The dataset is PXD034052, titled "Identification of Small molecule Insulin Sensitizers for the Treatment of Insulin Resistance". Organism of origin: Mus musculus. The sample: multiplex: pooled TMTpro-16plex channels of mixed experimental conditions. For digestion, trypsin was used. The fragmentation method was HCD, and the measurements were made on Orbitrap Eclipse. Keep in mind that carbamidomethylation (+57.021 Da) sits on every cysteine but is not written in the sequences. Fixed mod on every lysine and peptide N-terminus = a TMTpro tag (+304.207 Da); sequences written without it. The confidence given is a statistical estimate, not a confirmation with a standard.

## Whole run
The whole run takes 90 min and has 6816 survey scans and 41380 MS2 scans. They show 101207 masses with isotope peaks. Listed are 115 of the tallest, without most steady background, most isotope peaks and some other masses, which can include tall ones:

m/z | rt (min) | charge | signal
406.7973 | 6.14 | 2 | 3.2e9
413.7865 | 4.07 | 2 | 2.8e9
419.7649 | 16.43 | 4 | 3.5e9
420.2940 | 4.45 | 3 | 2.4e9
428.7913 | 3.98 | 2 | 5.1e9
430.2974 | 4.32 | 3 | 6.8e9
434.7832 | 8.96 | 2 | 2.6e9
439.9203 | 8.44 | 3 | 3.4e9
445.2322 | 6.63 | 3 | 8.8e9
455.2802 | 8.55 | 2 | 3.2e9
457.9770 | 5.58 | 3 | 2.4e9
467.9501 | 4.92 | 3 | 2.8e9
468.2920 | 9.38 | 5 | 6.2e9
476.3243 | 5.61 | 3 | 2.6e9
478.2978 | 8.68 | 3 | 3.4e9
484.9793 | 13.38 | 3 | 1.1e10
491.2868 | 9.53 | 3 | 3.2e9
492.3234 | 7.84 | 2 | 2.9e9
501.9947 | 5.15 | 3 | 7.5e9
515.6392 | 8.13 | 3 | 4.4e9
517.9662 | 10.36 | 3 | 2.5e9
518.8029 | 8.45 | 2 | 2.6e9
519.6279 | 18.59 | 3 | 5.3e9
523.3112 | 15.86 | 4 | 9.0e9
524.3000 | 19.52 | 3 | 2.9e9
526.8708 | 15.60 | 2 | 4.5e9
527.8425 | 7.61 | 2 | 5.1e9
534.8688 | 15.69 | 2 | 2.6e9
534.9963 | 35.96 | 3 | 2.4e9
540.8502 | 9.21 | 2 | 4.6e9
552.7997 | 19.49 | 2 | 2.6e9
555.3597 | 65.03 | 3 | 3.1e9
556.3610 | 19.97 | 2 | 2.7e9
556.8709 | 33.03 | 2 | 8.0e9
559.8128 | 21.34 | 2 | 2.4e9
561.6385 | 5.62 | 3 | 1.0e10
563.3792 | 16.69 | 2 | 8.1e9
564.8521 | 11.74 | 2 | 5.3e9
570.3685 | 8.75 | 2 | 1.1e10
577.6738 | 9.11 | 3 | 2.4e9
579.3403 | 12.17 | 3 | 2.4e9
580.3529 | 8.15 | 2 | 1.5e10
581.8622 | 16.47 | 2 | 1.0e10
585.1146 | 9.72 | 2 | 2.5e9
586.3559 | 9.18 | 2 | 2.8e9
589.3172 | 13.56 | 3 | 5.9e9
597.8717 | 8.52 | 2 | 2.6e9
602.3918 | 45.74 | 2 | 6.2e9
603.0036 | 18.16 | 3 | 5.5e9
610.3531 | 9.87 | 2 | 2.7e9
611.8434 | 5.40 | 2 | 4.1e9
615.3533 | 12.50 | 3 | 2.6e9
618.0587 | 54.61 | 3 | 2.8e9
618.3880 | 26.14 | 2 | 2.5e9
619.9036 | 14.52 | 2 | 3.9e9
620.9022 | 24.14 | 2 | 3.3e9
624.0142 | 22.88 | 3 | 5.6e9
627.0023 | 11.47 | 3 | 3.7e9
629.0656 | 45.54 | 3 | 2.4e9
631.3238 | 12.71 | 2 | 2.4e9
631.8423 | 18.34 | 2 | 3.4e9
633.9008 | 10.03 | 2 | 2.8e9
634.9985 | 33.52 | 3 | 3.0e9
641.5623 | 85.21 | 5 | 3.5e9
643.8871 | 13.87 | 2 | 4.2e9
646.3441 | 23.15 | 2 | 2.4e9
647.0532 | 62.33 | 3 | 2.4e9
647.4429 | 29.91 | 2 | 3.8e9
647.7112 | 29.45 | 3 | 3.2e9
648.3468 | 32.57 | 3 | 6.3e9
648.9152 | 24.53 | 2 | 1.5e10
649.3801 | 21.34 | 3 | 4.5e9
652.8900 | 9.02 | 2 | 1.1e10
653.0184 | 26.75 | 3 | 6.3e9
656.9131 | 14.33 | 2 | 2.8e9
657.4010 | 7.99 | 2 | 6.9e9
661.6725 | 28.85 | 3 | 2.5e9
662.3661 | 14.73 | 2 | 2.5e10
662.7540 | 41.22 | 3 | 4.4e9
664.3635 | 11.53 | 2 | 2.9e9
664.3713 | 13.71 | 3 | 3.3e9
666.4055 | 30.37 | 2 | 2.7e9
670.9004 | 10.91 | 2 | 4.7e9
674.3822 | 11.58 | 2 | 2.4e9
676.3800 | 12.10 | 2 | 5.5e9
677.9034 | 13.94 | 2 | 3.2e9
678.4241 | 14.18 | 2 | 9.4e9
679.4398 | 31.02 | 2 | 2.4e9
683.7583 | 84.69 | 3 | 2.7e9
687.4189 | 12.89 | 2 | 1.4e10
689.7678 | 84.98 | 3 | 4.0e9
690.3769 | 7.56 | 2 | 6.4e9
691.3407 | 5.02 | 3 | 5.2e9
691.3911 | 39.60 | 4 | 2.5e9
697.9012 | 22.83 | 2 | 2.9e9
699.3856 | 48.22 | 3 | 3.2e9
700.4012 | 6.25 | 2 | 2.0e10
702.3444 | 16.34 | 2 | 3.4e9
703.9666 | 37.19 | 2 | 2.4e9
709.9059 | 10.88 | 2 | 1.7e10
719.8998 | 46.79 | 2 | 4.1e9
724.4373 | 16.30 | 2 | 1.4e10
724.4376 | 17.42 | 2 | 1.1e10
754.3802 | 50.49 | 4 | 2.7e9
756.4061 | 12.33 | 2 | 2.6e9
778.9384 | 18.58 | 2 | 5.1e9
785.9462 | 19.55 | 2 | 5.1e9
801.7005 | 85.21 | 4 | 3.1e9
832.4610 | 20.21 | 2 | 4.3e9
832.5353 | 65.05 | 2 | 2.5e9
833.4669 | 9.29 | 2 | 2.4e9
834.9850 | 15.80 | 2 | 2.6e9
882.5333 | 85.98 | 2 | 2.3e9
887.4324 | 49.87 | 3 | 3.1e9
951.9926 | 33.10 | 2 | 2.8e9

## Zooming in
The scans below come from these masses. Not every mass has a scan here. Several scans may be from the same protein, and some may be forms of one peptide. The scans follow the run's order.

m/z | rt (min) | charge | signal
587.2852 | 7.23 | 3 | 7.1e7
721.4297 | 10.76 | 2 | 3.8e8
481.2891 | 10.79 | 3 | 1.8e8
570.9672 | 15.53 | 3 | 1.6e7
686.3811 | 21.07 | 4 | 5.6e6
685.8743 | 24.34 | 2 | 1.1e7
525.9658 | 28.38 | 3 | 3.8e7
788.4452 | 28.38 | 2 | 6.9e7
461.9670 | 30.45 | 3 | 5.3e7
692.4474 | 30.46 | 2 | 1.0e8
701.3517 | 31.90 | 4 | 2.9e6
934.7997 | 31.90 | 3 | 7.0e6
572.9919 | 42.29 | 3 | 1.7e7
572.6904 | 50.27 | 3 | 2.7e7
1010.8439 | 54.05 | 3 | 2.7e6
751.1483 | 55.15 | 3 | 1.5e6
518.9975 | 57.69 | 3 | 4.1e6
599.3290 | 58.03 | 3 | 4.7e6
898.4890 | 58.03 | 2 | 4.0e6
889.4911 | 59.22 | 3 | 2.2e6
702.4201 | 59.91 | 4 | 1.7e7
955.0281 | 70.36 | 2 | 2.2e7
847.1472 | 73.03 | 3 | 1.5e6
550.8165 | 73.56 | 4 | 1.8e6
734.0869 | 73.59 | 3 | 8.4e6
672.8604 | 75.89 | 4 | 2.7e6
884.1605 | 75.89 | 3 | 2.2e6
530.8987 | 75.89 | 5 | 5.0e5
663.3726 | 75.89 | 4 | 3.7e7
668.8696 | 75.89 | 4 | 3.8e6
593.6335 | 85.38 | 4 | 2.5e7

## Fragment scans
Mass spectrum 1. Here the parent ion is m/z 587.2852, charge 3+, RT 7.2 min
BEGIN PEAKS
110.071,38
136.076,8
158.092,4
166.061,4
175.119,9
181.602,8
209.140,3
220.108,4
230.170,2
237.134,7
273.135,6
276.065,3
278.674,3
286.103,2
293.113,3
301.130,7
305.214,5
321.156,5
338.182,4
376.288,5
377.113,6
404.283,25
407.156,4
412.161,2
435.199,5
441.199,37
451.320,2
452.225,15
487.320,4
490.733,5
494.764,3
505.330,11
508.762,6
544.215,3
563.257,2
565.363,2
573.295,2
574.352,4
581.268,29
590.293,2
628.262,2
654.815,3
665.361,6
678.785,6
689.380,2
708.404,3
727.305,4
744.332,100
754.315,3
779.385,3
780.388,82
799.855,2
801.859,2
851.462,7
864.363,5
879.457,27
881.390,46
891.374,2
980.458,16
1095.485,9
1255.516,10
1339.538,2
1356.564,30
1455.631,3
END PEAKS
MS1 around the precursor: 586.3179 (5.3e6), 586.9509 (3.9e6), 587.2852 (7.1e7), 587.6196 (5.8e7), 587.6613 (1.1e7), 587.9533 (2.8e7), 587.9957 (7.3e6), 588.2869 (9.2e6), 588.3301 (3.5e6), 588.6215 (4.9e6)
First choice: VTFPDNYDAEER (uncertain, 60%)
From: Inactive ADP-ribosyltransferase ARH2 (Adprhl1, Q8BGK2), if the peptide is right
Labelled peaks: 175.12 [y1] | 1255.52 [y10] | 628.26 [y10^2] | 1356.56 [y11] | 678.79 [y11^2] | 404.28 [b1] | 505.33 [b2] | 158.09 [y1-NH3] | 301.13 [y5-H2O^2] | 1339.54 [y11-NH3] | 487.32 [b2-H2O] | 376.29 [a1] | 136.08 [imm(Y)] | 305.21 [whole tag]

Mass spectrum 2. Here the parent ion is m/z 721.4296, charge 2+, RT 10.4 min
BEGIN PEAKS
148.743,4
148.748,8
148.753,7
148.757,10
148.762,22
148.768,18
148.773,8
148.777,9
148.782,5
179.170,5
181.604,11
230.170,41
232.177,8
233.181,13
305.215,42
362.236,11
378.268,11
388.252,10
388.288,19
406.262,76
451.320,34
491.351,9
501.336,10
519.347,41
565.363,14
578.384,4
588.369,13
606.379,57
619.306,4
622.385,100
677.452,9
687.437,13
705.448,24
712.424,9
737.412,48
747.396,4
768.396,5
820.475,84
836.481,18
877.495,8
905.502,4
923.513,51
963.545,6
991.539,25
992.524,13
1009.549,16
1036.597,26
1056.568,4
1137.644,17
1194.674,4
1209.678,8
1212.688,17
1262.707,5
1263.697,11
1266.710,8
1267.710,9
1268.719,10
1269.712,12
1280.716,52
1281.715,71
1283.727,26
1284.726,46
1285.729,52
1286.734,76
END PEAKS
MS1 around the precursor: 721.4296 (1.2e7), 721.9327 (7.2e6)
First choice: TISVDGNK (secure, 99%)
From: Ras-related protein Rab-18 (Rab18, P35293)
Labelled peaks: 451.32 [y1] | 565.36 [y2] | 622.39 [y3] | 737.41 [y4] | 836.48 [y5] | 923.51 [y6] | 1036.60 [y7] | 406.26 [b1] | 519.35 [b2] | 606.38 [b3] | 705.45 [b4] | 820.48 [b5] | 877.50 [b6] | 991.54 [b7] | 905.50 [y6-H2O] | 501.34 [b2-H2O] | 588.37 [b3-H2O] | 687.44 [b4-H2O] | 378.27 [a1] | 491.35 [a2] | 578.38 [a3] | 677.45 [a4] | 963.55 [a7] | 712.42 [parent-H2O^2] | 305.22 [whole tag]

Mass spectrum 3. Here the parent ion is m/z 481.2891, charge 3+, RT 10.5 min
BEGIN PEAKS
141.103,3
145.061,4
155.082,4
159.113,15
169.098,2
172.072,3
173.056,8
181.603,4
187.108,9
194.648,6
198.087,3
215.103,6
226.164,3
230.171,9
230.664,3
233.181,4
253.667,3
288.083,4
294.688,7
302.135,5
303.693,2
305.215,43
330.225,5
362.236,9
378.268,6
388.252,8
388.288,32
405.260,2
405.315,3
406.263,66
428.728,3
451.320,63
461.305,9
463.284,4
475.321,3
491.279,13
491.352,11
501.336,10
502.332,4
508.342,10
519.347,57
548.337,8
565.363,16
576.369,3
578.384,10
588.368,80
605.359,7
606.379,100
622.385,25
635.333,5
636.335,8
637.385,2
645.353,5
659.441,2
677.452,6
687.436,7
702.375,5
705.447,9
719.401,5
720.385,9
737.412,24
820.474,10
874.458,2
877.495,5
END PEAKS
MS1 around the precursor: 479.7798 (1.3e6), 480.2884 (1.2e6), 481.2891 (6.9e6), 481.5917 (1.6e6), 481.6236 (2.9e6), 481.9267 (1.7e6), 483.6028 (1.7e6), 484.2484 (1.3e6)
The same neutral mass as scan 2, in a different charge state and at about the same time. The peaks in common include that scan's b3, b4, b5, b6, y1, y2, y3 and y4.
First choice: TISVDGNK (secure, 99%)
From: Ras-related protein Rab-18 (Rab18, P35293)
Labelled peaks: 451.32 [y1] | 226.16 [y1^2] | 565.36 [y2] | 622.39 [y3] | 737.41 [y4] | 406.26 [b1] | 519.35 [b2] | 606.38 [b3] | 705.45 [b4] | 820.47 [b5] | 877.50 [b6] | 548.34 [y2-NH3] | 605.36 [y3-NH3] | 719.40 [y4-H2O] | 720.39 [y4-NH3] | 501.34 [b2-H2O] | 588.37 [b3-H2O] | 687.44 [b4-H2O] | 378.27 [a1] | 491.35 [a2] | 578.38 [a3] | 677.45 [a4] | 145.06 [int(DG-CO)] | 159.11 [int(SV-CO)] | 169.10 [int(SV-H2O)] | 172.07 [int(GN)] | 173.06 [int(DG)] | 187.11 [int(SV)] | 215.10 [int(VD)] | 302.14 [int(SVD)] | 305.22 [whole tag]

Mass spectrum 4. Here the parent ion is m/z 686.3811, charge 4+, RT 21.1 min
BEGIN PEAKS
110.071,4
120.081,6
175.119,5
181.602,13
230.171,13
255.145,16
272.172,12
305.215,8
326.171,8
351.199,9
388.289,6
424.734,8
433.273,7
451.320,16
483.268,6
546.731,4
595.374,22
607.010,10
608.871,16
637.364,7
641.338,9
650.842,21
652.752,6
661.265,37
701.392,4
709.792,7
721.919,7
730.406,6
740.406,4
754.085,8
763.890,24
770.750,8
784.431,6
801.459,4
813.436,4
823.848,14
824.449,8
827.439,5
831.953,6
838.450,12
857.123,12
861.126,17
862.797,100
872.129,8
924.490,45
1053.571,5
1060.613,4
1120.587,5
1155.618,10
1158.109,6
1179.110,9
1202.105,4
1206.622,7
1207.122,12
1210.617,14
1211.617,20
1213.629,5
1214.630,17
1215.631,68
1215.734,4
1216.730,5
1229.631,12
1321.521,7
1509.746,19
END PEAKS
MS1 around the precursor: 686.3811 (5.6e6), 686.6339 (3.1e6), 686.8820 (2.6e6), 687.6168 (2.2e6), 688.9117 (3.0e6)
First choice: QGFFKPEYGRPSVSAPNPR (secure, 99%)
From: Valine--tRNA ligase (Vars1, Q9Z1Q9)
Labelled peaks: 175.12 [y1] | 272.17 [y2] | 483.27 [y4] | 641.34 [y6] | 740.41 [y7] | 827.44 [y8] | 924.49 [y9] | 650.84 [y12^2] | 763.89 [y14^2] | 1053.57 [y16^2] | 1155.62 [y18^2] | 770.75 [y18^3] | 433.27 [b1] | 637.36 [b3] | 784.43 [b4] | 1216.73 [b5] | 608.87 [b5^2] | 721.92 [b7^2] | 831.95 [b9^2] | 607.01 [b10^3] | 701.39 [b13^3] | 730.41 [b14^3] | 754.09 [b15^3] | 824.45 [b17^3] | 255.15 [y2-NH3] | 1120.59 [y11-NH3] | 1509.75 [y14-NH3] | 120.08 [imm(F)] | 305.22 [whole tag]

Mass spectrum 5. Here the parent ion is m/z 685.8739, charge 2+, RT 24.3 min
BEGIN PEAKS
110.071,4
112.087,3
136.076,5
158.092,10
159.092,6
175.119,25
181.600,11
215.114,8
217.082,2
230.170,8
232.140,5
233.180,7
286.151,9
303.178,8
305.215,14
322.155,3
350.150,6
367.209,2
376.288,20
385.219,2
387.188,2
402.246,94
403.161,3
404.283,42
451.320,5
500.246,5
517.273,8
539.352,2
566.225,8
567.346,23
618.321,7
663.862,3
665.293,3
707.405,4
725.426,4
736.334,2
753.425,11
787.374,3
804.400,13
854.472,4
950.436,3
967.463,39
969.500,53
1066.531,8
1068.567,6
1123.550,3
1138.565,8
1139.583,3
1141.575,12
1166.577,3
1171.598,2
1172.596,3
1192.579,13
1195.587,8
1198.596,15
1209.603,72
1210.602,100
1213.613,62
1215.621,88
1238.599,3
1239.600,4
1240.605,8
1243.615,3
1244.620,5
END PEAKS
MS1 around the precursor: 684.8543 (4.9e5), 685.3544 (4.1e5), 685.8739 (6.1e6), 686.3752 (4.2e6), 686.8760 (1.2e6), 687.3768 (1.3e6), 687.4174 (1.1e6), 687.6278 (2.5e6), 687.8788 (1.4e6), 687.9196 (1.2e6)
First choice: VYWTDVAGR (secure, 99%)
From: Nidogen-2 (Nid2, O88322)
Labelled peaks: 175.12 [y1] | 232.14 [y2] | 303.18 [y3] | 402.25 [y4] | 517.27 [y5] | 618.32 [y6] | 804.40 [y7] | 967.46 [y8] | 404.28 [b1] | 567.35 [b2] | 753.43 [b3] | 854.47 [b4] | 969.50 [b5] | 1068.57 [b6] | 158.09 [y1-NH3] | 215.11 [y2-NH3] | 286.15 [y3-NH3] | 385.22 [y4-NH3] | 500.25 [y5-NH3] | 787.37 [y7-NH3] | 950.44 [y8-NH3] | 376.29 [a1] | 539.35 [a2] | 725.43 [a3] | 217.08 [int(TD)] | 322.16 [int(YW-CO)] | 350.15 [int(YW)] | 387.19 [int(TDVA)] | 403.16 [int(WTD)] | 566.23 [int(YWTD)] | 112.09 [imm(R-NH3)] | 136.08 [imm(Y)] | 159.09 [imm(W)] | 305.22 [whole tag]

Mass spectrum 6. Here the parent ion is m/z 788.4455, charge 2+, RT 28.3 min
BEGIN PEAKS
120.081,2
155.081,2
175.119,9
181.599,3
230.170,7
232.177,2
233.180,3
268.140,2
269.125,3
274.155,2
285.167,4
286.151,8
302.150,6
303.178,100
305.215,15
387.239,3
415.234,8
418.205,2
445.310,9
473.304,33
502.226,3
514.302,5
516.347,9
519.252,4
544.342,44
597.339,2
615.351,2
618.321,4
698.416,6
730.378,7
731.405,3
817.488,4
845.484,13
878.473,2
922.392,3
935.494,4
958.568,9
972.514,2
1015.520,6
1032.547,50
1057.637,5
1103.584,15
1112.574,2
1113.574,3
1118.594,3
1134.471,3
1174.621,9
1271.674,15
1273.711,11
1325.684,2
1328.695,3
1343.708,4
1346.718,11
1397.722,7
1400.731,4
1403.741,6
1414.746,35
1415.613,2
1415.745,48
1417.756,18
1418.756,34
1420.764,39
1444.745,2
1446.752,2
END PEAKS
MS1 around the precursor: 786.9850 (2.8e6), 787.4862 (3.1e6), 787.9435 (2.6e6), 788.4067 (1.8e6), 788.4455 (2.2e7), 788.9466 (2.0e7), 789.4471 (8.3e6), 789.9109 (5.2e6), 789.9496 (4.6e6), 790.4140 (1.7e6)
First choice: PAAPGFLVTDQR (secure, 99%)
From: Disks large-associated protein 5 (Dlgap5, Q8K4R9)
Labelled peaks: 175.12 [y1] | 303.18 [y2] | 418.21 [y3] | 519.25 [y4] | 618.32 [y5] | 731.41 [y6] | 878.47 [y7] | 935.49 [y8] | 1032.55 [y9] | 1103.58 [y10] | 1174.62 [y11] | 473.30 [b2] | 544.34 [b3] | 698.42 [b5] | 845.48 [b6] | 958.57 [b7] | 1057.64 [b8] | 1273.71 [b10] | 285.17 [y2-H2O] | 286.15 [y2-NH3] | 502.23 [y4-NH3] | 1015.52 [y9-NH3] | 445.31 [a2] | 516.35 [a3] | 817.49 [a6] | 155.08 [int(PG)] | 302.15 [int(PGF)] | 415.23 [int(PGFL)] | 514.30 [int(PGFLV)] | 615.35 [int(PGFLVT)] | 120.08 [imm(F)] | 305.22 [whole tag]

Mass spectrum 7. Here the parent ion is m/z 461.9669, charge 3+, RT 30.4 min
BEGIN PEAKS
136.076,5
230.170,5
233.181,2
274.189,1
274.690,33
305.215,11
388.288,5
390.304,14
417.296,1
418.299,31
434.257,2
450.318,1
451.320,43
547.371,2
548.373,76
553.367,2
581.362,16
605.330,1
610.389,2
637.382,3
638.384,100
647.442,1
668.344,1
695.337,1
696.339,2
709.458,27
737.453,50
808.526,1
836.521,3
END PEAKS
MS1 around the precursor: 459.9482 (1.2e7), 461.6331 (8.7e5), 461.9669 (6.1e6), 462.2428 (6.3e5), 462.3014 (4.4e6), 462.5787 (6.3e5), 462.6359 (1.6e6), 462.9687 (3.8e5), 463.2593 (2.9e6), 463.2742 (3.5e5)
First choice: IYGVVPK (secure, 99%)
From: Ribonuclease T2-B (Rnaset2b, C0HKG6)
Labelled peaks: 451.32 [y1] | 548.37 [y2] | 274.69 [y2^2] | 647.44 [y3] | 418.30 [b1] | 581.36 [b2] | 638.38 [b3] | 737.45 [b4] | 836.52 [b5] | 390.30 [a1] | 553.37 [a2] | 610.39 [a3] | 709.46 [a4] | 808.53 [a5] | 136.08 [imm(Y)] | 305.22 [whole tag]

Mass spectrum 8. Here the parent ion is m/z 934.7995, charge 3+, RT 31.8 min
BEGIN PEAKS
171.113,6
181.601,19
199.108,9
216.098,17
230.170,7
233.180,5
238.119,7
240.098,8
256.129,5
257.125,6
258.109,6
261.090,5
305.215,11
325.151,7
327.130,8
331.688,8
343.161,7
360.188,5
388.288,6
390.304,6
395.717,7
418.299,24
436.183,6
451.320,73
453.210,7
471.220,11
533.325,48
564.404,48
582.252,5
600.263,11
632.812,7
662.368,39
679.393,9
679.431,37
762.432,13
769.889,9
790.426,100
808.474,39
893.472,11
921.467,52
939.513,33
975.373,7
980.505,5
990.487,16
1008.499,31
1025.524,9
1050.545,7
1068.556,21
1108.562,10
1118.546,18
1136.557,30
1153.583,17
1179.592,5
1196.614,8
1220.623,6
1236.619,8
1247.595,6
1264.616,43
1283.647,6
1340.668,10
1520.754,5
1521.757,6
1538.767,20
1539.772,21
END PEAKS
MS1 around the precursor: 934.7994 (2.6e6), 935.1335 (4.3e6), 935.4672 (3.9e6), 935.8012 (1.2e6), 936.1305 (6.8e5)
First choice: LDEQMSQQPTGSQEMEDLK (secure, 99%)
From: Golgin subfamily A member 3 (Golga3, P55937)
Labelled peaks: 451.32 [y1] | 564.40 [y2] | 679.43 [y3] | 808.47 [y4] | 939.51 [y5] | 1068.56 [y6] | 1196.61 [y7] | 1283.65 [y8] | 1340.67 [y9] | 1538.77 [y11] | 769.89 [y11^2] | 418.30 [b1] | 533.33 [b2] | 662.37 [b3] | 790.43 [b4] | 921.47 [b5] | 1008.50 [b6] | 1136.56 [b7] | 1264.62 [b8] | 1050.55 [y6-H2O] | 1179.59 [y7-NH3] | 1520.75 [y11-H2O] | 990.49 [b6-H2O] | 1118.55 [b7-H2O] | 1247.60 [b8-NH3] | 390.30 [a1] | 762.43 [a4] | 893.47 [a5] | 980.51 [a6] | 1108.56 [a7] | 1236.62 [a8] | 171.11 [int(PT-CO)] | 199.11 [int(PT)] | 216.10 [int(SQ)] | 238.12 [int(PTG-H2O)] | 240.10 [int(EQ-H2O)] | 256.13 [int(PTG)] | 257.13 [int(QQ)] | 258.11 [int(EQ)] | 261.09 [int(EM)] | 343.16 [int(PTGS)] | 471.22 [int(PTGSQ)] | 600.26 [int(PTGSQE)] | 305.22 [whole tag] | 1521.76 [y11-H2O M+1] | 1539.77 [y11 M+1]

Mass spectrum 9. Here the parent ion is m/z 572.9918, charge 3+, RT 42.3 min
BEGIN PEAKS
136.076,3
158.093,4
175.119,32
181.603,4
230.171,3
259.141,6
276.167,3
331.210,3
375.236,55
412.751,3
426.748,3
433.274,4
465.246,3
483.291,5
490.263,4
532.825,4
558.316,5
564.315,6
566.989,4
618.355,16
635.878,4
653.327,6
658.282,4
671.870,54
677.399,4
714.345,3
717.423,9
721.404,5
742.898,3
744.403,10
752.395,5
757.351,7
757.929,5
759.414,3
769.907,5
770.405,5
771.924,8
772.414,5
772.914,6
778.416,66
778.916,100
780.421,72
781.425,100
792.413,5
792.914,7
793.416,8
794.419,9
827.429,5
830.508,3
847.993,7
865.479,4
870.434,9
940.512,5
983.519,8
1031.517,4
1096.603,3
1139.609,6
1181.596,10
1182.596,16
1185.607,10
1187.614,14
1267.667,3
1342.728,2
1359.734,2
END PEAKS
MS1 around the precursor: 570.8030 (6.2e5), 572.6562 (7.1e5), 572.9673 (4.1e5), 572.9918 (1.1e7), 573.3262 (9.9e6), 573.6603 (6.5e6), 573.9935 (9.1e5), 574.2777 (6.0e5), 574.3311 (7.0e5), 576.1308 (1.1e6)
First choice: no reliable match

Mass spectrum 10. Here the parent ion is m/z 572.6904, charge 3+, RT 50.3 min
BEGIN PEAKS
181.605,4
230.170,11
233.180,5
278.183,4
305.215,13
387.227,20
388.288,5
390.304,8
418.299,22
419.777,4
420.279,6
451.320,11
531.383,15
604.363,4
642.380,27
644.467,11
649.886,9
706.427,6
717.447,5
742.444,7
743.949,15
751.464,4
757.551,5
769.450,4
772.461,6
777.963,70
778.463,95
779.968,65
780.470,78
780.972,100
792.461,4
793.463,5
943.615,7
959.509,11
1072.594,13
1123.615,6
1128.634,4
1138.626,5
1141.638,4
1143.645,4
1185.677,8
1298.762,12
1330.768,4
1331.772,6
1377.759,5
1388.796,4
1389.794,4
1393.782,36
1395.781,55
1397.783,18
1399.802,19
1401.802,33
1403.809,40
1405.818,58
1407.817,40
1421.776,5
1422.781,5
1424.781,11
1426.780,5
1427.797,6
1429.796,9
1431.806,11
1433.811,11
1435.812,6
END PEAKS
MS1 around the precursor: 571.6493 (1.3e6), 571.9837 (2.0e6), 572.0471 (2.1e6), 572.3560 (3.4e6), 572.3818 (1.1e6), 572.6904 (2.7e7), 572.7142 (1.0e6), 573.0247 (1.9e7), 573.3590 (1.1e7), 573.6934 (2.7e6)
First choice: ILIIGESGVGK with a sodium ion in place of a proton (+21.982 Da) (unlocalised) (uncertain, 40%)
From: Ras-related protein Rab-18 (Rab18, P35293), if the peptide is right
Labelled peaks: 451.32 [y1] | 751.46 [y5] | 959.51 [y7] | 1072.59 [y8] | 1185.68 [y9] | 1298.76 [y10] | 649.89 [y10^2] | 418.30 [b1] | 531.38 [b2] | 644.47 [b3] | 757.55 [b4] | 390.30 [a1] | 305.22 [whole tag]

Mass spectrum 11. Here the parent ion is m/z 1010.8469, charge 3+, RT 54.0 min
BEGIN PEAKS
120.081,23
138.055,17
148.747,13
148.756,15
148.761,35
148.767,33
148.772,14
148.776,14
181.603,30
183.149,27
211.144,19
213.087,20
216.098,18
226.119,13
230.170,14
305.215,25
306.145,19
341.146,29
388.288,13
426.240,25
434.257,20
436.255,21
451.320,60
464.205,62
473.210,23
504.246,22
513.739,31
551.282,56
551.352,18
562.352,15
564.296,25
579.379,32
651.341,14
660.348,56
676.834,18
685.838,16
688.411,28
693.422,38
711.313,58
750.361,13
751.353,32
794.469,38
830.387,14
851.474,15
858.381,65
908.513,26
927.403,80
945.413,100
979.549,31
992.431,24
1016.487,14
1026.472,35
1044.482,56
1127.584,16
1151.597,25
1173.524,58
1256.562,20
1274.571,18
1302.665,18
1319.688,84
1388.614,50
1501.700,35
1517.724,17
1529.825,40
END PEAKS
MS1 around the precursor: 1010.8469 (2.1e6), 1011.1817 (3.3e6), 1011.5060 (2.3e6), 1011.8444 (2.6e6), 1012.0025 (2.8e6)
First choice: MDCFSVETNLPLPAGDANTNQK (secure, 99%)
From: Disks large-associated protein 5 (Dlgap5, Q8K4R9)
Labelled peaks: 451.32 [y1] | 579.38 [y2] | 693.42 [y3] | 794.47 [y4] | 908.51 [y5] | 979.55 [y6] | 1151.60 [y8] | 1319.69 [y10] | 660.35 [y10^2] | 1529.83 [y12] | 436.26 [b1] | 551.28 [b2] | 711.31 [b3] | 858.38 [b4] | 945.41 [b5] | 1044.48 [b6] | 1173.52 [b7] | 1274.57 [b8] | 1388.61 [b9] | 1501.70 [b10] | 562.35 [y2-NH3] | 1302.67 [y10-NH3] | 651.34 [y10-H2O^2] | 927.40 [b5-H2O] | 1026.47 [b6-H2O] | 1256.56 [b8-H2O] | 830.39 [a4] | 1016.49 [a6] | 183.15 [int(LP-CO)] | 211.14 [int(LP)] | 216.10 [int(TN)] | 226.12 [int(PAG)] | 341.15 [int(PAGD)] | 120.08 [imm(F)] | 305.22 [whole tag]

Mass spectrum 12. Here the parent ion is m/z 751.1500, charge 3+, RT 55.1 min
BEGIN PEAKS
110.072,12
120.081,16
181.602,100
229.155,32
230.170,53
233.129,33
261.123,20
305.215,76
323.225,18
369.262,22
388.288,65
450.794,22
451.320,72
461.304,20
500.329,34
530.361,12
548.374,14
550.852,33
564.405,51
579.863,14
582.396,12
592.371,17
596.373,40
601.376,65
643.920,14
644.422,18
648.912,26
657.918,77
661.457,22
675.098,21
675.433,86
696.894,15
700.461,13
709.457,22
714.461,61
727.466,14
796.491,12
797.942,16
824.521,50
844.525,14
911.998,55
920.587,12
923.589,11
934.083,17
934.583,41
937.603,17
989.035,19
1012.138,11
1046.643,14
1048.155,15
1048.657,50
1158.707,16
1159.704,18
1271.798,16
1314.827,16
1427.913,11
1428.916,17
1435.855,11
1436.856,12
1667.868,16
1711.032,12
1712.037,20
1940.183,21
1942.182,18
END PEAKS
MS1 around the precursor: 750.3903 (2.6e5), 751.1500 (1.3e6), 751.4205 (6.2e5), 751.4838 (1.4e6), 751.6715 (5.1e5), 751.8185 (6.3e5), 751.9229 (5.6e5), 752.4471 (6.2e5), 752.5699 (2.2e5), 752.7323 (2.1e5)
First choice: KYVTTLLYKPI (secure, 99%)
From: 5'-AMP-activated protein kinase subunit beta-1 (Prkab1, Q9R078) (or a close relative)
Labelled peaks: 229.16 [y2] | 661.46 [y3] | 824.52 [y4] | 937.60 [y5] | 369.26 [b1^2] | 450.79 [b2^2] | 500.33 [b3^2] | 550.85 [b4^2] | 601.38 [b5^2] | 1314.83 [b6] | 657.92 [b6^2] | 1427.91 [b7] | 714.46 [b7^2] | 1012.14 [b9^2] | 592.37 [b5-H2O^2] | 648.91 [b6-H2O^2] | 709.46 [int(LYK)] | 305.22 [whole tag] | 1428.92 [b7 M+1]

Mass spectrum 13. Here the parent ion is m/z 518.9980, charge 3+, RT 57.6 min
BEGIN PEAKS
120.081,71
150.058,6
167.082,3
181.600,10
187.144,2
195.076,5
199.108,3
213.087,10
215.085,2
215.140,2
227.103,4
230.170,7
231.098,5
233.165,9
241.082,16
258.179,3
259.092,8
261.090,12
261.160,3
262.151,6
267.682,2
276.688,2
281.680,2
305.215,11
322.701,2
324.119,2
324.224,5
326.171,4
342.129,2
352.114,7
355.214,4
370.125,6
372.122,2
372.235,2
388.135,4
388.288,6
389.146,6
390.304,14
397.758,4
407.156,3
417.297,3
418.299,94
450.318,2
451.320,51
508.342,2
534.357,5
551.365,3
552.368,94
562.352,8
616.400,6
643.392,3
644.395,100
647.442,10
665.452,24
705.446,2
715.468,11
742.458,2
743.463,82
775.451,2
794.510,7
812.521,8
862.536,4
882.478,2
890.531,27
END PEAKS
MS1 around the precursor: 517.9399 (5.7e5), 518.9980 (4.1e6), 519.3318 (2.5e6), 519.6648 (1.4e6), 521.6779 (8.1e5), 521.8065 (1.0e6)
First choice: IPEVFLTK (secure, 99%)
From: Vitamin D-binding protein (GC, Q3MHN5, Bos taurus), a common contaminant
Labelled peaks: 451.32 [y1] | 552.37 [y2] | 276.69 [y2^2] | 665.45 [y3] | 812.52 [y4] | 418.30 [b1] | 644.40 [b3] | 743.46 [b4] | 890.53 [b5] | 534.36 [y2-H2O] | 267.68 [y2-H2O^2] | 647.44 [y3-H2O] | 324.22 [y3-H2O^2] | 794.51 [y4-H2O] | 397.76 [y4-H2O^2] | 390.30 [a1] | 616.40 [a3] | 715.47 [a4] | 862.54 [a5] | 187.14 [int(LT-CO)] | 199.11 [int(PE-CO)] | 215.14 [int(LT)] | 227.10 [int(PE)] | 233.17 [int(FL-CO)] | 261.16 [int(FL)] | 326.17 [int(PEV)] | 120.08 [imm(F)] | 305.22 [whole tag]

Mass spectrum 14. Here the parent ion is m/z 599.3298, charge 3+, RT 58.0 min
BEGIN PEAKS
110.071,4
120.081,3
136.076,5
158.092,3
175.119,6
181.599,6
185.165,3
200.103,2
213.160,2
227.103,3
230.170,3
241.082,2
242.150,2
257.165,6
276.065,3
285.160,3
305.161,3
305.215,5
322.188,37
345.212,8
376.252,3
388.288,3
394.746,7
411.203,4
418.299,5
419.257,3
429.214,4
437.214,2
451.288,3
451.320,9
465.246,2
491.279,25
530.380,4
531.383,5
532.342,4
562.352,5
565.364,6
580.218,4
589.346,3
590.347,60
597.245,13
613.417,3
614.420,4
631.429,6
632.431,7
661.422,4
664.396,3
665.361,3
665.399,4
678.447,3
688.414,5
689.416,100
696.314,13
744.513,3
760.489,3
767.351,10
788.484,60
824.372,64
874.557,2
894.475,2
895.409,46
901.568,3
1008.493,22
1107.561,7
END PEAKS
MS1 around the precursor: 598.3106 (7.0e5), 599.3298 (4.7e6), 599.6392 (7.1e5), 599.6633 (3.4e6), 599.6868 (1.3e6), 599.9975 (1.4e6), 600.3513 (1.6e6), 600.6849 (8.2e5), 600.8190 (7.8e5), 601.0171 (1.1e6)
First choice: ADVVVLAGAVCDFR (secure, 99%)
From: 2-hydroxyacyl-CoA lyase 2 (Ilvbl, Q8BU33)
Labelled peaks: 175.12 [y1] | 322.19 [y2] | 437.21 [y3] | 597.25 [y4] | 696.31 [y5] | 767.35 [y6] | 824.37 [y7] | 895.41 [y8] | 1008.49 [y9] | 1107.56 [y10] | 376.25 [b1] | 491.28 [b2] | 590.35 [b3] | 689.42 [b4] | 788.48 [b5] | 901.57 [b6] | 158.09 [y1-NH3] | 305.16 [y2-NH3] | 580.22 [y4-NH3] | 562.35 [a3] | 661.42 [a4] | 760.49 [a5] | 185.17 [int(VL-CO)] | 200.10 [int(AGA)] | 213.16 [int(VL)] | 242.15 [int(LAG)] | 276.07 [int(CD)] | 120.08 [imm(F)] | 305.22 [whole tag]

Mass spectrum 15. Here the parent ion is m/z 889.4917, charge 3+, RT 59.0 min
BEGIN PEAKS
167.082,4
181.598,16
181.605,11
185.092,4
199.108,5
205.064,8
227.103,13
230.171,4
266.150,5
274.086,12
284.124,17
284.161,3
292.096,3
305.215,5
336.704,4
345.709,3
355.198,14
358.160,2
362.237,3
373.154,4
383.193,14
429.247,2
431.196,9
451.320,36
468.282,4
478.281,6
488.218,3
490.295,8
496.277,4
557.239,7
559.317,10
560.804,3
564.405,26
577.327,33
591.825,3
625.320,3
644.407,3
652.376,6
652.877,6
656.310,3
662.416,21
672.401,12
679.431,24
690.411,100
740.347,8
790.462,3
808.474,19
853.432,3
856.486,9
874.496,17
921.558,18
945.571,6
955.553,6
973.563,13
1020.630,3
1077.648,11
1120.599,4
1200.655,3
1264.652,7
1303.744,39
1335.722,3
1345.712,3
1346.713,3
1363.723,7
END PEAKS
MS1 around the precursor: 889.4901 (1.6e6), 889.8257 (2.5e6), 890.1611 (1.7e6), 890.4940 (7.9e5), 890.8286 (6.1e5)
First choice: GQSLPSVM(+15.99)GSVPEGVLEDIK (secure, 99%)
From: Actin-related protein 10 (Actr10, Q9QZB7)
Labelled peaks: 451.32 [y1] | 564.41 [y2] | 679.43 [y3] | 808.47 [y4] | 921.56 [y5] | 1020.63 [y6] | 1077.65 [y7] | 1303.74 [y9] | 652.38 [y9^2] | 362.24 [b1] | 490.30 [b2] | 577.33 [b3] | 690.41 [b4] | 874.50 [b6] | 973.56 [b7] | 1120.60 [b8] | 1264.65 [b10] | 1363.72 [b11] | 790.46 [y4-H2O] | 559.32 [b3-H2O] | 672.40 [b4-H2O] | 856.49 [b6-H2O] | 955.55 [b7-H2O] | 1200.66 [b10-CH4SO] | 1345.71 [b11-H2O] | 662.42 [a4] | 945.57 [a7] | 1335.72 [a11] | 167.08 [int(PS-H2O)] | 185.09 [int(PS)] | 199.11 [int(PE-CO)] | 205.06 [int(M(+15.99)G)] | 227.10 [int(PE)] | 266.15 [int(PSV-H2O)] | 274.09 [int(M(+15.99)GS-H2O)] | 284.12 [int(PEG)] | 284.16 [int(PSV)] | 292.10 [int(M(+15.99)GS)] | 358.16 [int(LED)] | 383.19 [int(VPEG)] | 431.20 [int(PSVM(+15.99))] | 488.22 [int(PSVM(+15.99)G)] | 496.28 [int(PEGVL)] | 625.32 [int(PEGVLE)] | 305.22 [whole tag] | 652.88 [y9^2 M+1] | 1346.71 [b11-H2O M+1]

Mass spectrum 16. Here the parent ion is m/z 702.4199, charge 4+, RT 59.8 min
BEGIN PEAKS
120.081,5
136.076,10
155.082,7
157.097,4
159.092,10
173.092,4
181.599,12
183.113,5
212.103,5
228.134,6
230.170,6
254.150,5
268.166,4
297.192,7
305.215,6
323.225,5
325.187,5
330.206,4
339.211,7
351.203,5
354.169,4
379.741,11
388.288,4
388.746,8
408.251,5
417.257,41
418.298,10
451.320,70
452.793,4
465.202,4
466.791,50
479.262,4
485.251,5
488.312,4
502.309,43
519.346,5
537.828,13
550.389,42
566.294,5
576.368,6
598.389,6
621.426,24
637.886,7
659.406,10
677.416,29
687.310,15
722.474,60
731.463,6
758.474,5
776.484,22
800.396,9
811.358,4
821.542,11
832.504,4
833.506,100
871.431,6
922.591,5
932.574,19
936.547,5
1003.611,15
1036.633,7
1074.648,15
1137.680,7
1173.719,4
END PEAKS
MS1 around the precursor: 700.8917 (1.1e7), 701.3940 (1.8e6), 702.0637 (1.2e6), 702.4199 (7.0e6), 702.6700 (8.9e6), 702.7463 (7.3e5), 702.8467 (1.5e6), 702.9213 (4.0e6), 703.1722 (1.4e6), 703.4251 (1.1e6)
First choice: LTGTVGVAAVTAGPGLTNTVTAVK (secure, 99%)
From: 2-hydroxyacyl-CoA lyase 2 (Ilvbl, Q8BU33)
Labelled peaks: 451.32 [y1] | 550.39 [y2] | 621.43 [y3] | 722.47 [y4] | 821.54 [y5] | 922.59 [y6] | 1036.63 [y7] | 1137.68 [y8] | 418.30 [b1] | 519.35 [b2] | 576.37 [b3] | 677.42 [b4] | 776.48 [b5] | 833.51 [b6] | 932.57 [b7] | 1003.61 [b8] | 1074.65 [b9] | 1173.72 [b10] | 452.79 [y6-H2O^2] | 659.41 [b4-H2O] | 758.47 [b5-H2O] | 155.08 [int(GP)] | 157.10 [int(VG)] | 173.09 [int(TA)] | 212.10 [int(GPG)] | 228.13 [int(GVA)] | 268.17 [int(PGL)] | 325.19 [int(GPGL)] | 305.22 [whole tag]

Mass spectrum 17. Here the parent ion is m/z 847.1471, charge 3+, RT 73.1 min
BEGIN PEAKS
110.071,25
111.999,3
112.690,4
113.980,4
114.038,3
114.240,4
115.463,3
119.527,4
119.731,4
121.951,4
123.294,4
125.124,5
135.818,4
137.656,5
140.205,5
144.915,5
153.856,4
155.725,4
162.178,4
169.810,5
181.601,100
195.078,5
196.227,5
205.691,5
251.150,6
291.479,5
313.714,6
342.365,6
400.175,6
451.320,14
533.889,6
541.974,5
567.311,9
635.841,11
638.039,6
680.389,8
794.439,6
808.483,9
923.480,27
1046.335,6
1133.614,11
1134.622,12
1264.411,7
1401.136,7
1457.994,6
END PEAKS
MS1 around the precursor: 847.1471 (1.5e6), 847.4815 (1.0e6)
First choice: FDLNEPLHLSFLQSAAK picked at isotope +1 (secure, 99%)
From: Ubiquitin-like modifier-activating enzyme 6 (Uba6, Q8C7R4)
Labelled peaks: 451.32 [y1] | 808.48 [y5] | 567.31 [b2] | 680.39 [b3] | 794.44 [b4] | 923.48 [b5] | 1133.61 [b7] | 635.84 [b8^2] | 110.07 [imm(H)] | 1134.62 [b7 M+1]

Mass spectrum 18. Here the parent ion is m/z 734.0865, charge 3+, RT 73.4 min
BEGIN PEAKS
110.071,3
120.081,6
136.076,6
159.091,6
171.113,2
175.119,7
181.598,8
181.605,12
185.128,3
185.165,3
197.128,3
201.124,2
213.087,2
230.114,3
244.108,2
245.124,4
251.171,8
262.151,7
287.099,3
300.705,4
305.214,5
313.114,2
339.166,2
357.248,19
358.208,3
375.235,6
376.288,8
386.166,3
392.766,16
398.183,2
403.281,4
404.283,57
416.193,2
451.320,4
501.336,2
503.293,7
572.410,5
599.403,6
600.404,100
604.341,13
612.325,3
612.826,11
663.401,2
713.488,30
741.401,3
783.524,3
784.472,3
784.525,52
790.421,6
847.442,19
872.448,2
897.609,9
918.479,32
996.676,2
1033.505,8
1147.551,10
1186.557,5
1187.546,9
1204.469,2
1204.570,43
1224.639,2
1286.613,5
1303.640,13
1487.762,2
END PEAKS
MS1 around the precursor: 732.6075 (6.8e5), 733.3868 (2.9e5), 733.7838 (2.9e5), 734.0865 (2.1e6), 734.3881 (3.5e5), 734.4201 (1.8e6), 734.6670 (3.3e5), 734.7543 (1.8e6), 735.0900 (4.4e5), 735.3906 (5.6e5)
First choice: VPVIALVGNDAGWTQISR (secure, 99%)
From: 2-hydroxyacyl-CoA lyase 2 (Ilvbl, Q8BU33)
Labelled peaks: 175.12 [y1] | 262.15 [y2] | 375.24 [y3] | 503.29 [y4] | 604.34 [y5] | 790.42 [y6] | 847.44 [y7] | 918.48 [y8] | 1033.51 [y9] | 1147.55 [y10] | 1204.57 [y11] | 1303.64 [y12] | 1487.76 [y14] | 404.28 [b1] | 501.34 [b2] | 600.40 [b3] | 713.49 [b4] | 784.53 [b5] | 897.61 [b6] | 996.68 [b7] | 245.12 [y2-NH3] | 358.21 [y3-NH3] | 1186.56 [y11-H2O] | 1187.55 [y11-NH3] | 1286.61 [y12-NH3] | 376.29 [a1] | 572.41 [a3] | 185.13 [int(IA)] | 197.13 [int(PV)] | 201.12 [int(IS)] | 230.11 [int(TQ)] | 244.11 [int(GW)] | 287.10 [int(GND)] | 386.17 [int(VGND)] | 398.18 [int(WTQ-H2O)] | 416.19 [int(WTQ)] | 159.09 [imm(W)] | 305.21 [whole tag]

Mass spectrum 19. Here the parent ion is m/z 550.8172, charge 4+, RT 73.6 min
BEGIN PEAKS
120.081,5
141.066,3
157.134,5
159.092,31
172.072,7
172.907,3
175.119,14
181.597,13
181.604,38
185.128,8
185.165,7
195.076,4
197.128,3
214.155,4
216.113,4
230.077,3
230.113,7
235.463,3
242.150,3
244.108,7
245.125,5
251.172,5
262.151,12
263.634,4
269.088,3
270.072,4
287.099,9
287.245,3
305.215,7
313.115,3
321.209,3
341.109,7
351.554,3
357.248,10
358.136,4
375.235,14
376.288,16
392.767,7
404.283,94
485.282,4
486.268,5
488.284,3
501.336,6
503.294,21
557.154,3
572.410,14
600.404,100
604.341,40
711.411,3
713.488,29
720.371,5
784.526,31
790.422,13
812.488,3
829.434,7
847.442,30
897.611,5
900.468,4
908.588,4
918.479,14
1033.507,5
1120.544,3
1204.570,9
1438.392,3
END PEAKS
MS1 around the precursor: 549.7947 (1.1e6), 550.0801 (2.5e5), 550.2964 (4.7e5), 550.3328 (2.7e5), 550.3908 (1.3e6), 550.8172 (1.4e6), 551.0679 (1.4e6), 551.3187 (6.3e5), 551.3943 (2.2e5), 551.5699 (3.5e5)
Same neutral mass as scan 18, at another charge and at about the same time. The peaks in common include that scan's y3, y4, y5, y6, y7, y8, y9 and y11.
First choice: VPVIALVGNDAGWTQISR (secure, 99%)
From: 2-hydroxyacyl-CoA lyase 2 (Ilvbl, Q8BU33)
Labelled peaks: 175.12 [y1] | 262.15 [y2] | 375.24 [y3] | 503.29 [y4] | 604.34 [y5] | 790.42 [y6] | 847.44 [y7] | 918.48 [y8] | 1033.51 [y9] | 1204.57 [y11] | 404.28 [b1] | 501.34 [b2] | 600.40 [b3] | 713.49 [b4] | 784.53 [b5] | 897.61 [b6] | 245.13 [y2-NH3] | 485.28 [y4-H2O] | 486.27 [y4-NH3] | 829.43 [y7-H2O] | 900.47 [y8-H2O] | 376.29 [a1] | 572.41 [a3] | 157.13 [int(IA-CO)] | 172.07 [int(GN)] | 185.13 [int(IA)] | 197.13 [int(PV)] | 214.16 [int(QI-CO)] | 216.11 [int(GW-CO)] | 230.08 [int(ND)] | 230.11 [int(TQ)] | 242.15 [int(QI)] | 244.11 [int(GW)] | 287.10 [int(GND)] | 358.14 [int(GNDA)] | 159.09 [imm(W)] | 305.22 [whole tag]

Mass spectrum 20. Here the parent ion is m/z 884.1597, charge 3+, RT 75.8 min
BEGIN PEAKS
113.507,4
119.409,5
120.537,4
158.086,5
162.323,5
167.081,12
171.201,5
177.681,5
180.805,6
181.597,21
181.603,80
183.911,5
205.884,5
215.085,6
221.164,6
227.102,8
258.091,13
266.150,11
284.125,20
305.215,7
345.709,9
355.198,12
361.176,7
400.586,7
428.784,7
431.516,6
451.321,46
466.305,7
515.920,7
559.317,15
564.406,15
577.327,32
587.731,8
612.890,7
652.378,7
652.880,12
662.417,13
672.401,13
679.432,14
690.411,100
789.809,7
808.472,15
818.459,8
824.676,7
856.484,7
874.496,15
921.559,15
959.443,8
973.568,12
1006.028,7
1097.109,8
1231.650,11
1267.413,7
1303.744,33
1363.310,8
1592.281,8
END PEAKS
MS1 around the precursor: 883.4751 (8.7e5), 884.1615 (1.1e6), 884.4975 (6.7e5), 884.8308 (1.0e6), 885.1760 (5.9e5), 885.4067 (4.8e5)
Relative to scan 15, this peptide measures about 16.00 Da lighter. Recurring here: that scan's b7, y1, y2, y3, y4, y5, y9 and y9^2.
First choice: GQSLPSVMGSVPEGVLEDIK (secure, 99%)
From: Actin-related protein 10 (Actr10, Q9QZB7)
Labelled peaks: 451.32 [y1] | 564.41 [y2] | 679.43 [y3] | 808.47 [y4] | 921.56 [y5] | 1303.74 [y9] | 652.38 [y9^2] | 577.33 [b3] | 690.41 [b4] | 874.50 [b6] | 973.57 [b7] | 559.32 [b3-H2O] | 672.40 [b4-H2O] | 856.48 [b6-H2O] | 662.42 [a4] | 227.10 [int(PE)] | 284.13 [int(PEG)] | 305.22 [whole tag]

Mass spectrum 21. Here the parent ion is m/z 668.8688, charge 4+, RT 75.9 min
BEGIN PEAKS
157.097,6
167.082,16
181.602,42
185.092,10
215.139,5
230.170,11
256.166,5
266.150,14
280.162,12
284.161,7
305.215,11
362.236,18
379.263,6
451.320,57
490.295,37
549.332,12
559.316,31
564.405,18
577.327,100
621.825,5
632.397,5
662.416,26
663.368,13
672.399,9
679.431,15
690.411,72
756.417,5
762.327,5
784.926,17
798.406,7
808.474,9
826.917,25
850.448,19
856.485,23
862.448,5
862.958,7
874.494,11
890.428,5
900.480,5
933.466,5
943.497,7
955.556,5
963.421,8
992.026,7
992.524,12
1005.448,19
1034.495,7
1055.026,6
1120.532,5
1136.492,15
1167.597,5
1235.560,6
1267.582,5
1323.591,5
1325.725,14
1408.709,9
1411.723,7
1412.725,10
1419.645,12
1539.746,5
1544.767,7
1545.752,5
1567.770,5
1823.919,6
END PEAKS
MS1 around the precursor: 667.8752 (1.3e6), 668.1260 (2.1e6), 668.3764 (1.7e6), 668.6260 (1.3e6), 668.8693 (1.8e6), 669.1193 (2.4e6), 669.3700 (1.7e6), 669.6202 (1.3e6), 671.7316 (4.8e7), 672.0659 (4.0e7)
Compared with scan 20, the neutral mass is about 21.99 Da heavier. The peaks in common include scan 20's b3, b4, b6, y1, y2, y3 and y4. Shifted by that mass, divided by the ion's charge: scan 20's y9 to 1325.73, y9^2 to 663.37.
First choice: GQSLPSVMGSVPEGVLEDIK, carrying a sodium ion in place of a proton (+21.982 Da) at an undetermined site (probable, 90%)
From: Actin-related protein 10 (Actr10, Q9QZB7)
Labelled peaks: 451.32 [y1] | 564.41 [y2] | 679.43 [y3] | 808.47 [y4] | 1325.73 [y9] | 663.37 [y9^2] | 756.42 [y11^2] | 784.93 [y12^2] | 850.45 [y13^2] | 943.50 [y15^2] | 992.03 [y16^2] | 362.24 [b1] | 490.30 [b2] | 577.33 [b3] | 690.41 [b4] | 874.49 [b6] | 559.32 [b3-H2O] | 672.40 [b4-H2O] | 856.49 [b6-H2O] | 955.56 [b7-H2O] | 549.33 [a3] | 662.42 [a4] | 157.10 [int(GV)] | 167.08 [int(PS-H2O)] | 185.09 [int(PS)] | 266.15 [int(PSV-H2O)] | 284.16 [int(PSV)] | 305.22 [whole tag] | 992.52 [y16^2 M+1]

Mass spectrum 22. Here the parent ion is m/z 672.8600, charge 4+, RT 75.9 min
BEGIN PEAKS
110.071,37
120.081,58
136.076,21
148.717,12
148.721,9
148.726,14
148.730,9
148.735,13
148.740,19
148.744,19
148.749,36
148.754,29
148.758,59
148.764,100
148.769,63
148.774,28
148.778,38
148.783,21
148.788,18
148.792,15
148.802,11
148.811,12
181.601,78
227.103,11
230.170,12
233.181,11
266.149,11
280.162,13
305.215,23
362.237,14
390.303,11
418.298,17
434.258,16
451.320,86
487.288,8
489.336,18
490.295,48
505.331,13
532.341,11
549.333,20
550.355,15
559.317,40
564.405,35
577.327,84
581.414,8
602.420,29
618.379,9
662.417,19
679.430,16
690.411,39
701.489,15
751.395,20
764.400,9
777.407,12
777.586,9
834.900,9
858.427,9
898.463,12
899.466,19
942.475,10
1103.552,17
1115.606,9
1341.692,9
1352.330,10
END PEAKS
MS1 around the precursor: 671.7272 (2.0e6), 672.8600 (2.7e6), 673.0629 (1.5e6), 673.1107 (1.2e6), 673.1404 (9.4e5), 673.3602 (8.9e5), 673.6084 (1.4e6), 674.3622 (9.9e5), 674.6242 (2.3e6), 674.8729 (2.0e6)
Against scan 20, this peptide measures about 37.95 Da heavier. Recurring here: that scan's b3, b4, y1, y2 and y3. Moved by the same mass: scan 20's y9 to 1341.69.
First choice: GQSLPSVMGSVPEGVLEDIK with a potassium ion in place of a proton (+37.956 Da) (unlocalised) (probable, 90%)
From: Actin-related protein 10 (Actr10, Q9QZB7)
Labelled peaks: 451.32 [y1] | 564.41 [y2] | 679.43 [y3] | 1115.61 [y7] | 1341.69 [y9] | 764.40 [y11^2] | 362.24 [b1] | 490.30 [b2] | 577.33 [b3] | 690.41 [b4] | 559.32 [b3-H2O] | 549.33 [a3] | 662.42 [a4] | 305.22 [whole tag]

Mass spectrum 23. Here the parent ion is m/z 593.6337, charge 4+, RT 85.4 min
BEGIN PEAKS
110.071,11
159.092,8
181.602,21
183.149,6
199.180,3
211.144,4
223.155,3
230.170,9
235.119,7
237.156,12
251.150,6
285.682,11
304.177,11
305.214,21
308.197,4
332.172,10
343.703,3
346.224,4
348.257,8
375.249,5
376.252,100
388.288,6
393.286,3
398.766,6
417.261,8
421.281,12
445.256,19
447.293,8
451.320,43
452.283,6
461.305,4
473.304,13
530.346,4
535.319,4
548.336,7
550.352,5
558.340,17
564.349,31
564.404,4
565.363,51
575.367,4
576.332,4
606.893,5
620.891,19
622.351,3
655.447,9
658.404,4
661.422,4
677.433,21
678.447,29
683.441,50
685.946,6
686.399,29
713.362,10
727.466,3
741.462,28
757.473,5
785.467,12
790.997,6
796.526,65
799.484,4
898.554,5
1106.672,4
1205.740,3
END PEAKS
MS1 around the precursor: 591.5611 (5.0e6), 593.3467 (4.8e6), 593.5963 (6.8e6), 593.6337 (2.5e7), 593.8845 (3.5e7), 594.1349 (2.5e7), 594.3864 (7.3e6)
First choice: APPILPPHLLQVILNK (secure, 99%)
From: 5'-AMP-activated protein kinase subunit beta-1 (Prkab1, Q9R078)
Labelled peaks: 451.32 [y1] | 565.36 [y2] | 678.45 [y3] | 376.25 [b1] | 473.30 [b2] | 683.44 [b4] | 796.53 [b5] | 564.35 [b8^2] | 620.89 [b9^2] | 677.43 [b10^2] | 741.46 [b11^2] | 791.00 [b12^2] | 548.34 [y2-NH3] | 661.42 [y3-NH3] | 348.26 [a1] | 655.45 [a4] | 183.15 [int(PI-CO)] | 211.14 [int(PI)] | 223.16 [int(HL-CO)] | 235.12 [int(PH)] | 251.15 [int(HL)] | 308.20 [int(PPI)] | 332.17 [int(PPH)] | 421.28 [int(PPIL)] | 445.26 [int(LPPH)] | 558.34 [int(PPHLL)] | 686.40 [int(PPHLLQ)] | 110.07 [imm(H)] | 305.21 [whole tag]

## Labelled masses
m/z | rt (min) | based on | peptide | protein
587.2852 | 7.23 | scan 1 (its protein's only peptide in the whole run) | VTFPDNYDAEER (uncertain) | Adprhl1, if the peptide is right (rests on one peptide)
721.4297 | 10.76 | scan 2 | TISVDGNK | Rab18
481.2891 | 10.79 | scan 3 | TISVDGNK | Rab18
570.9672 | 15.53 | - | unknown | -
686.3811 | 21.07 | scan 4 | QGFFKPEYGRPSVSAPNPR | Vars1
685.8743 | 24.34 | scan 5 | VYWTDVAGR | Nid2
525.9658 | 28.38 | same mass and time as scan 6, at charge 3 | PAAPGFLVTDQR | Dlgap5
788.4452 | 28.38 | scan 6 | PAAPGFLVTDQR | Dlgap5
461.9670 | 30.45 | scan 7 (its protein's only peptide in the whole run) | IYGVVPK | Rnaset2b (rests on one peptide)
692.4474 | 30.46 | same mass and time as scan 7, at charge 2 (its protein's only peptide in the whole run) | IYGVVPK | Rnaset2b (rests on one peptide)
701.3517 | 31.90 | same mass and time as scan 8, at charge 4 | LDEQMSQQPTGSQEMEDLK | Golga3
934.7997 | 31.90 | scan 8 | LDEQMSQQPTGSQEMEDLK | Golga3
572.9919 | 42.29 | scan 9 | unknown | -
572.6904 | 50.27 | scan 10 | ILIIGESGVGK + a sodium ion in place of a proton (+21.982 Da) (site open) (only a guess) | Rab18, if the peptide is right
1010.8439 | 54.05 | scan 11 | MDCFSVETNLPLPAGDANTNQK | Dlgap5
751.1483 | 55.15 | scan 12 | KYVTTLLYKPI | Prkab1 (or a close relative)
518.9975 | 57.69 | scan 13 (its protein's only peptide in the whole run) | IPEVFLTK | GC of Bos taurus, a contaminant (rests on one peptide)
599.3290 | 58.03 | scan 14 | ADVVVLAGAVCDFR | Ilvbl
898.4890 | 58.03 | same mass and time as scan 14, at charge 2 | ADVVVLAGAVCDFR | Ilvbl
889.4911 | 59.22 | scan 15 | GQSLPSVM(+15.99)GSVPEGVLEDIK | Actr10
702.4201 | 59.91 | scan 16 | LTGTVGVAAVTAGPGLTNTVTAVK | Ilvbl
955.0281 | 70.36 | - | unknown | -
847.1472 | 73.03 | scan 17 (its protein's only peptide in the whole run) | FDLNEPLHLSFLQSAAK picked at isotope +1 | Uba6 (rests on one peptide)
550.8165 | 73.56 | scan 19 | VPVIALVGNDAGWTQISR | Ilvbl
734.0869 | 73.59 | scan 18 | VPVIALVGNDAGWTQISR | Ilvbl
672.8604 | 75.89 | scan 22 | GQSLPSVMGSVPEGVLEDIK, carrying a potassium ion in place of a proton (+37.956 Da) at an undetermined site | Actr10
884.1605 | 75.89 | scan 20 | GQSLPSVMGSVPEGVLEDIK | Actr10
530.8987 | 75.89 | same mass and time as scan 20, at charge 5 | GQSLPSVMGSVPEGVLEDIK | Actr10
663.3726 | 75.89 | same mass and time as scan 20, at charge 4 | GQSLPSVMGSVPEGVLEDIK | Actr10
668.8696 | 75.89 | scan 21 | GQSLPSVMGSVPEGVLEDIK plus a sodium ion in place of a proton (+21.982 Da), site not determined | Actr10
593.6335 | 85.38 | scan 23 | APPILPPHLLQVILNK | Prkab1

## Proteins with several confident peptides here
- Scans 6 and 11: 2 peptides of Disks large-associated protein 5 (Dlgap5, Q8K4R9). These scans cover residues 124-135 and 693-714 of its 808 residues.
- Scans 12 and 23: 2 peptides of 5'-AMP-activated protein kinase subunit beta-1 (Prkab1, Q9R078). These scans cover residues 202-217 and 260-270 of its 270 residues. 1 of the peptides could also come from a close relative.
- Scans 14, 16, 18 and 19: 3 peptides of 2-hydroxyacyl-CoA lyase 2 (Ilvbl, Q8BU33). These scans cover residues 111-134, 344-357 and 539-556 of its 632 residues.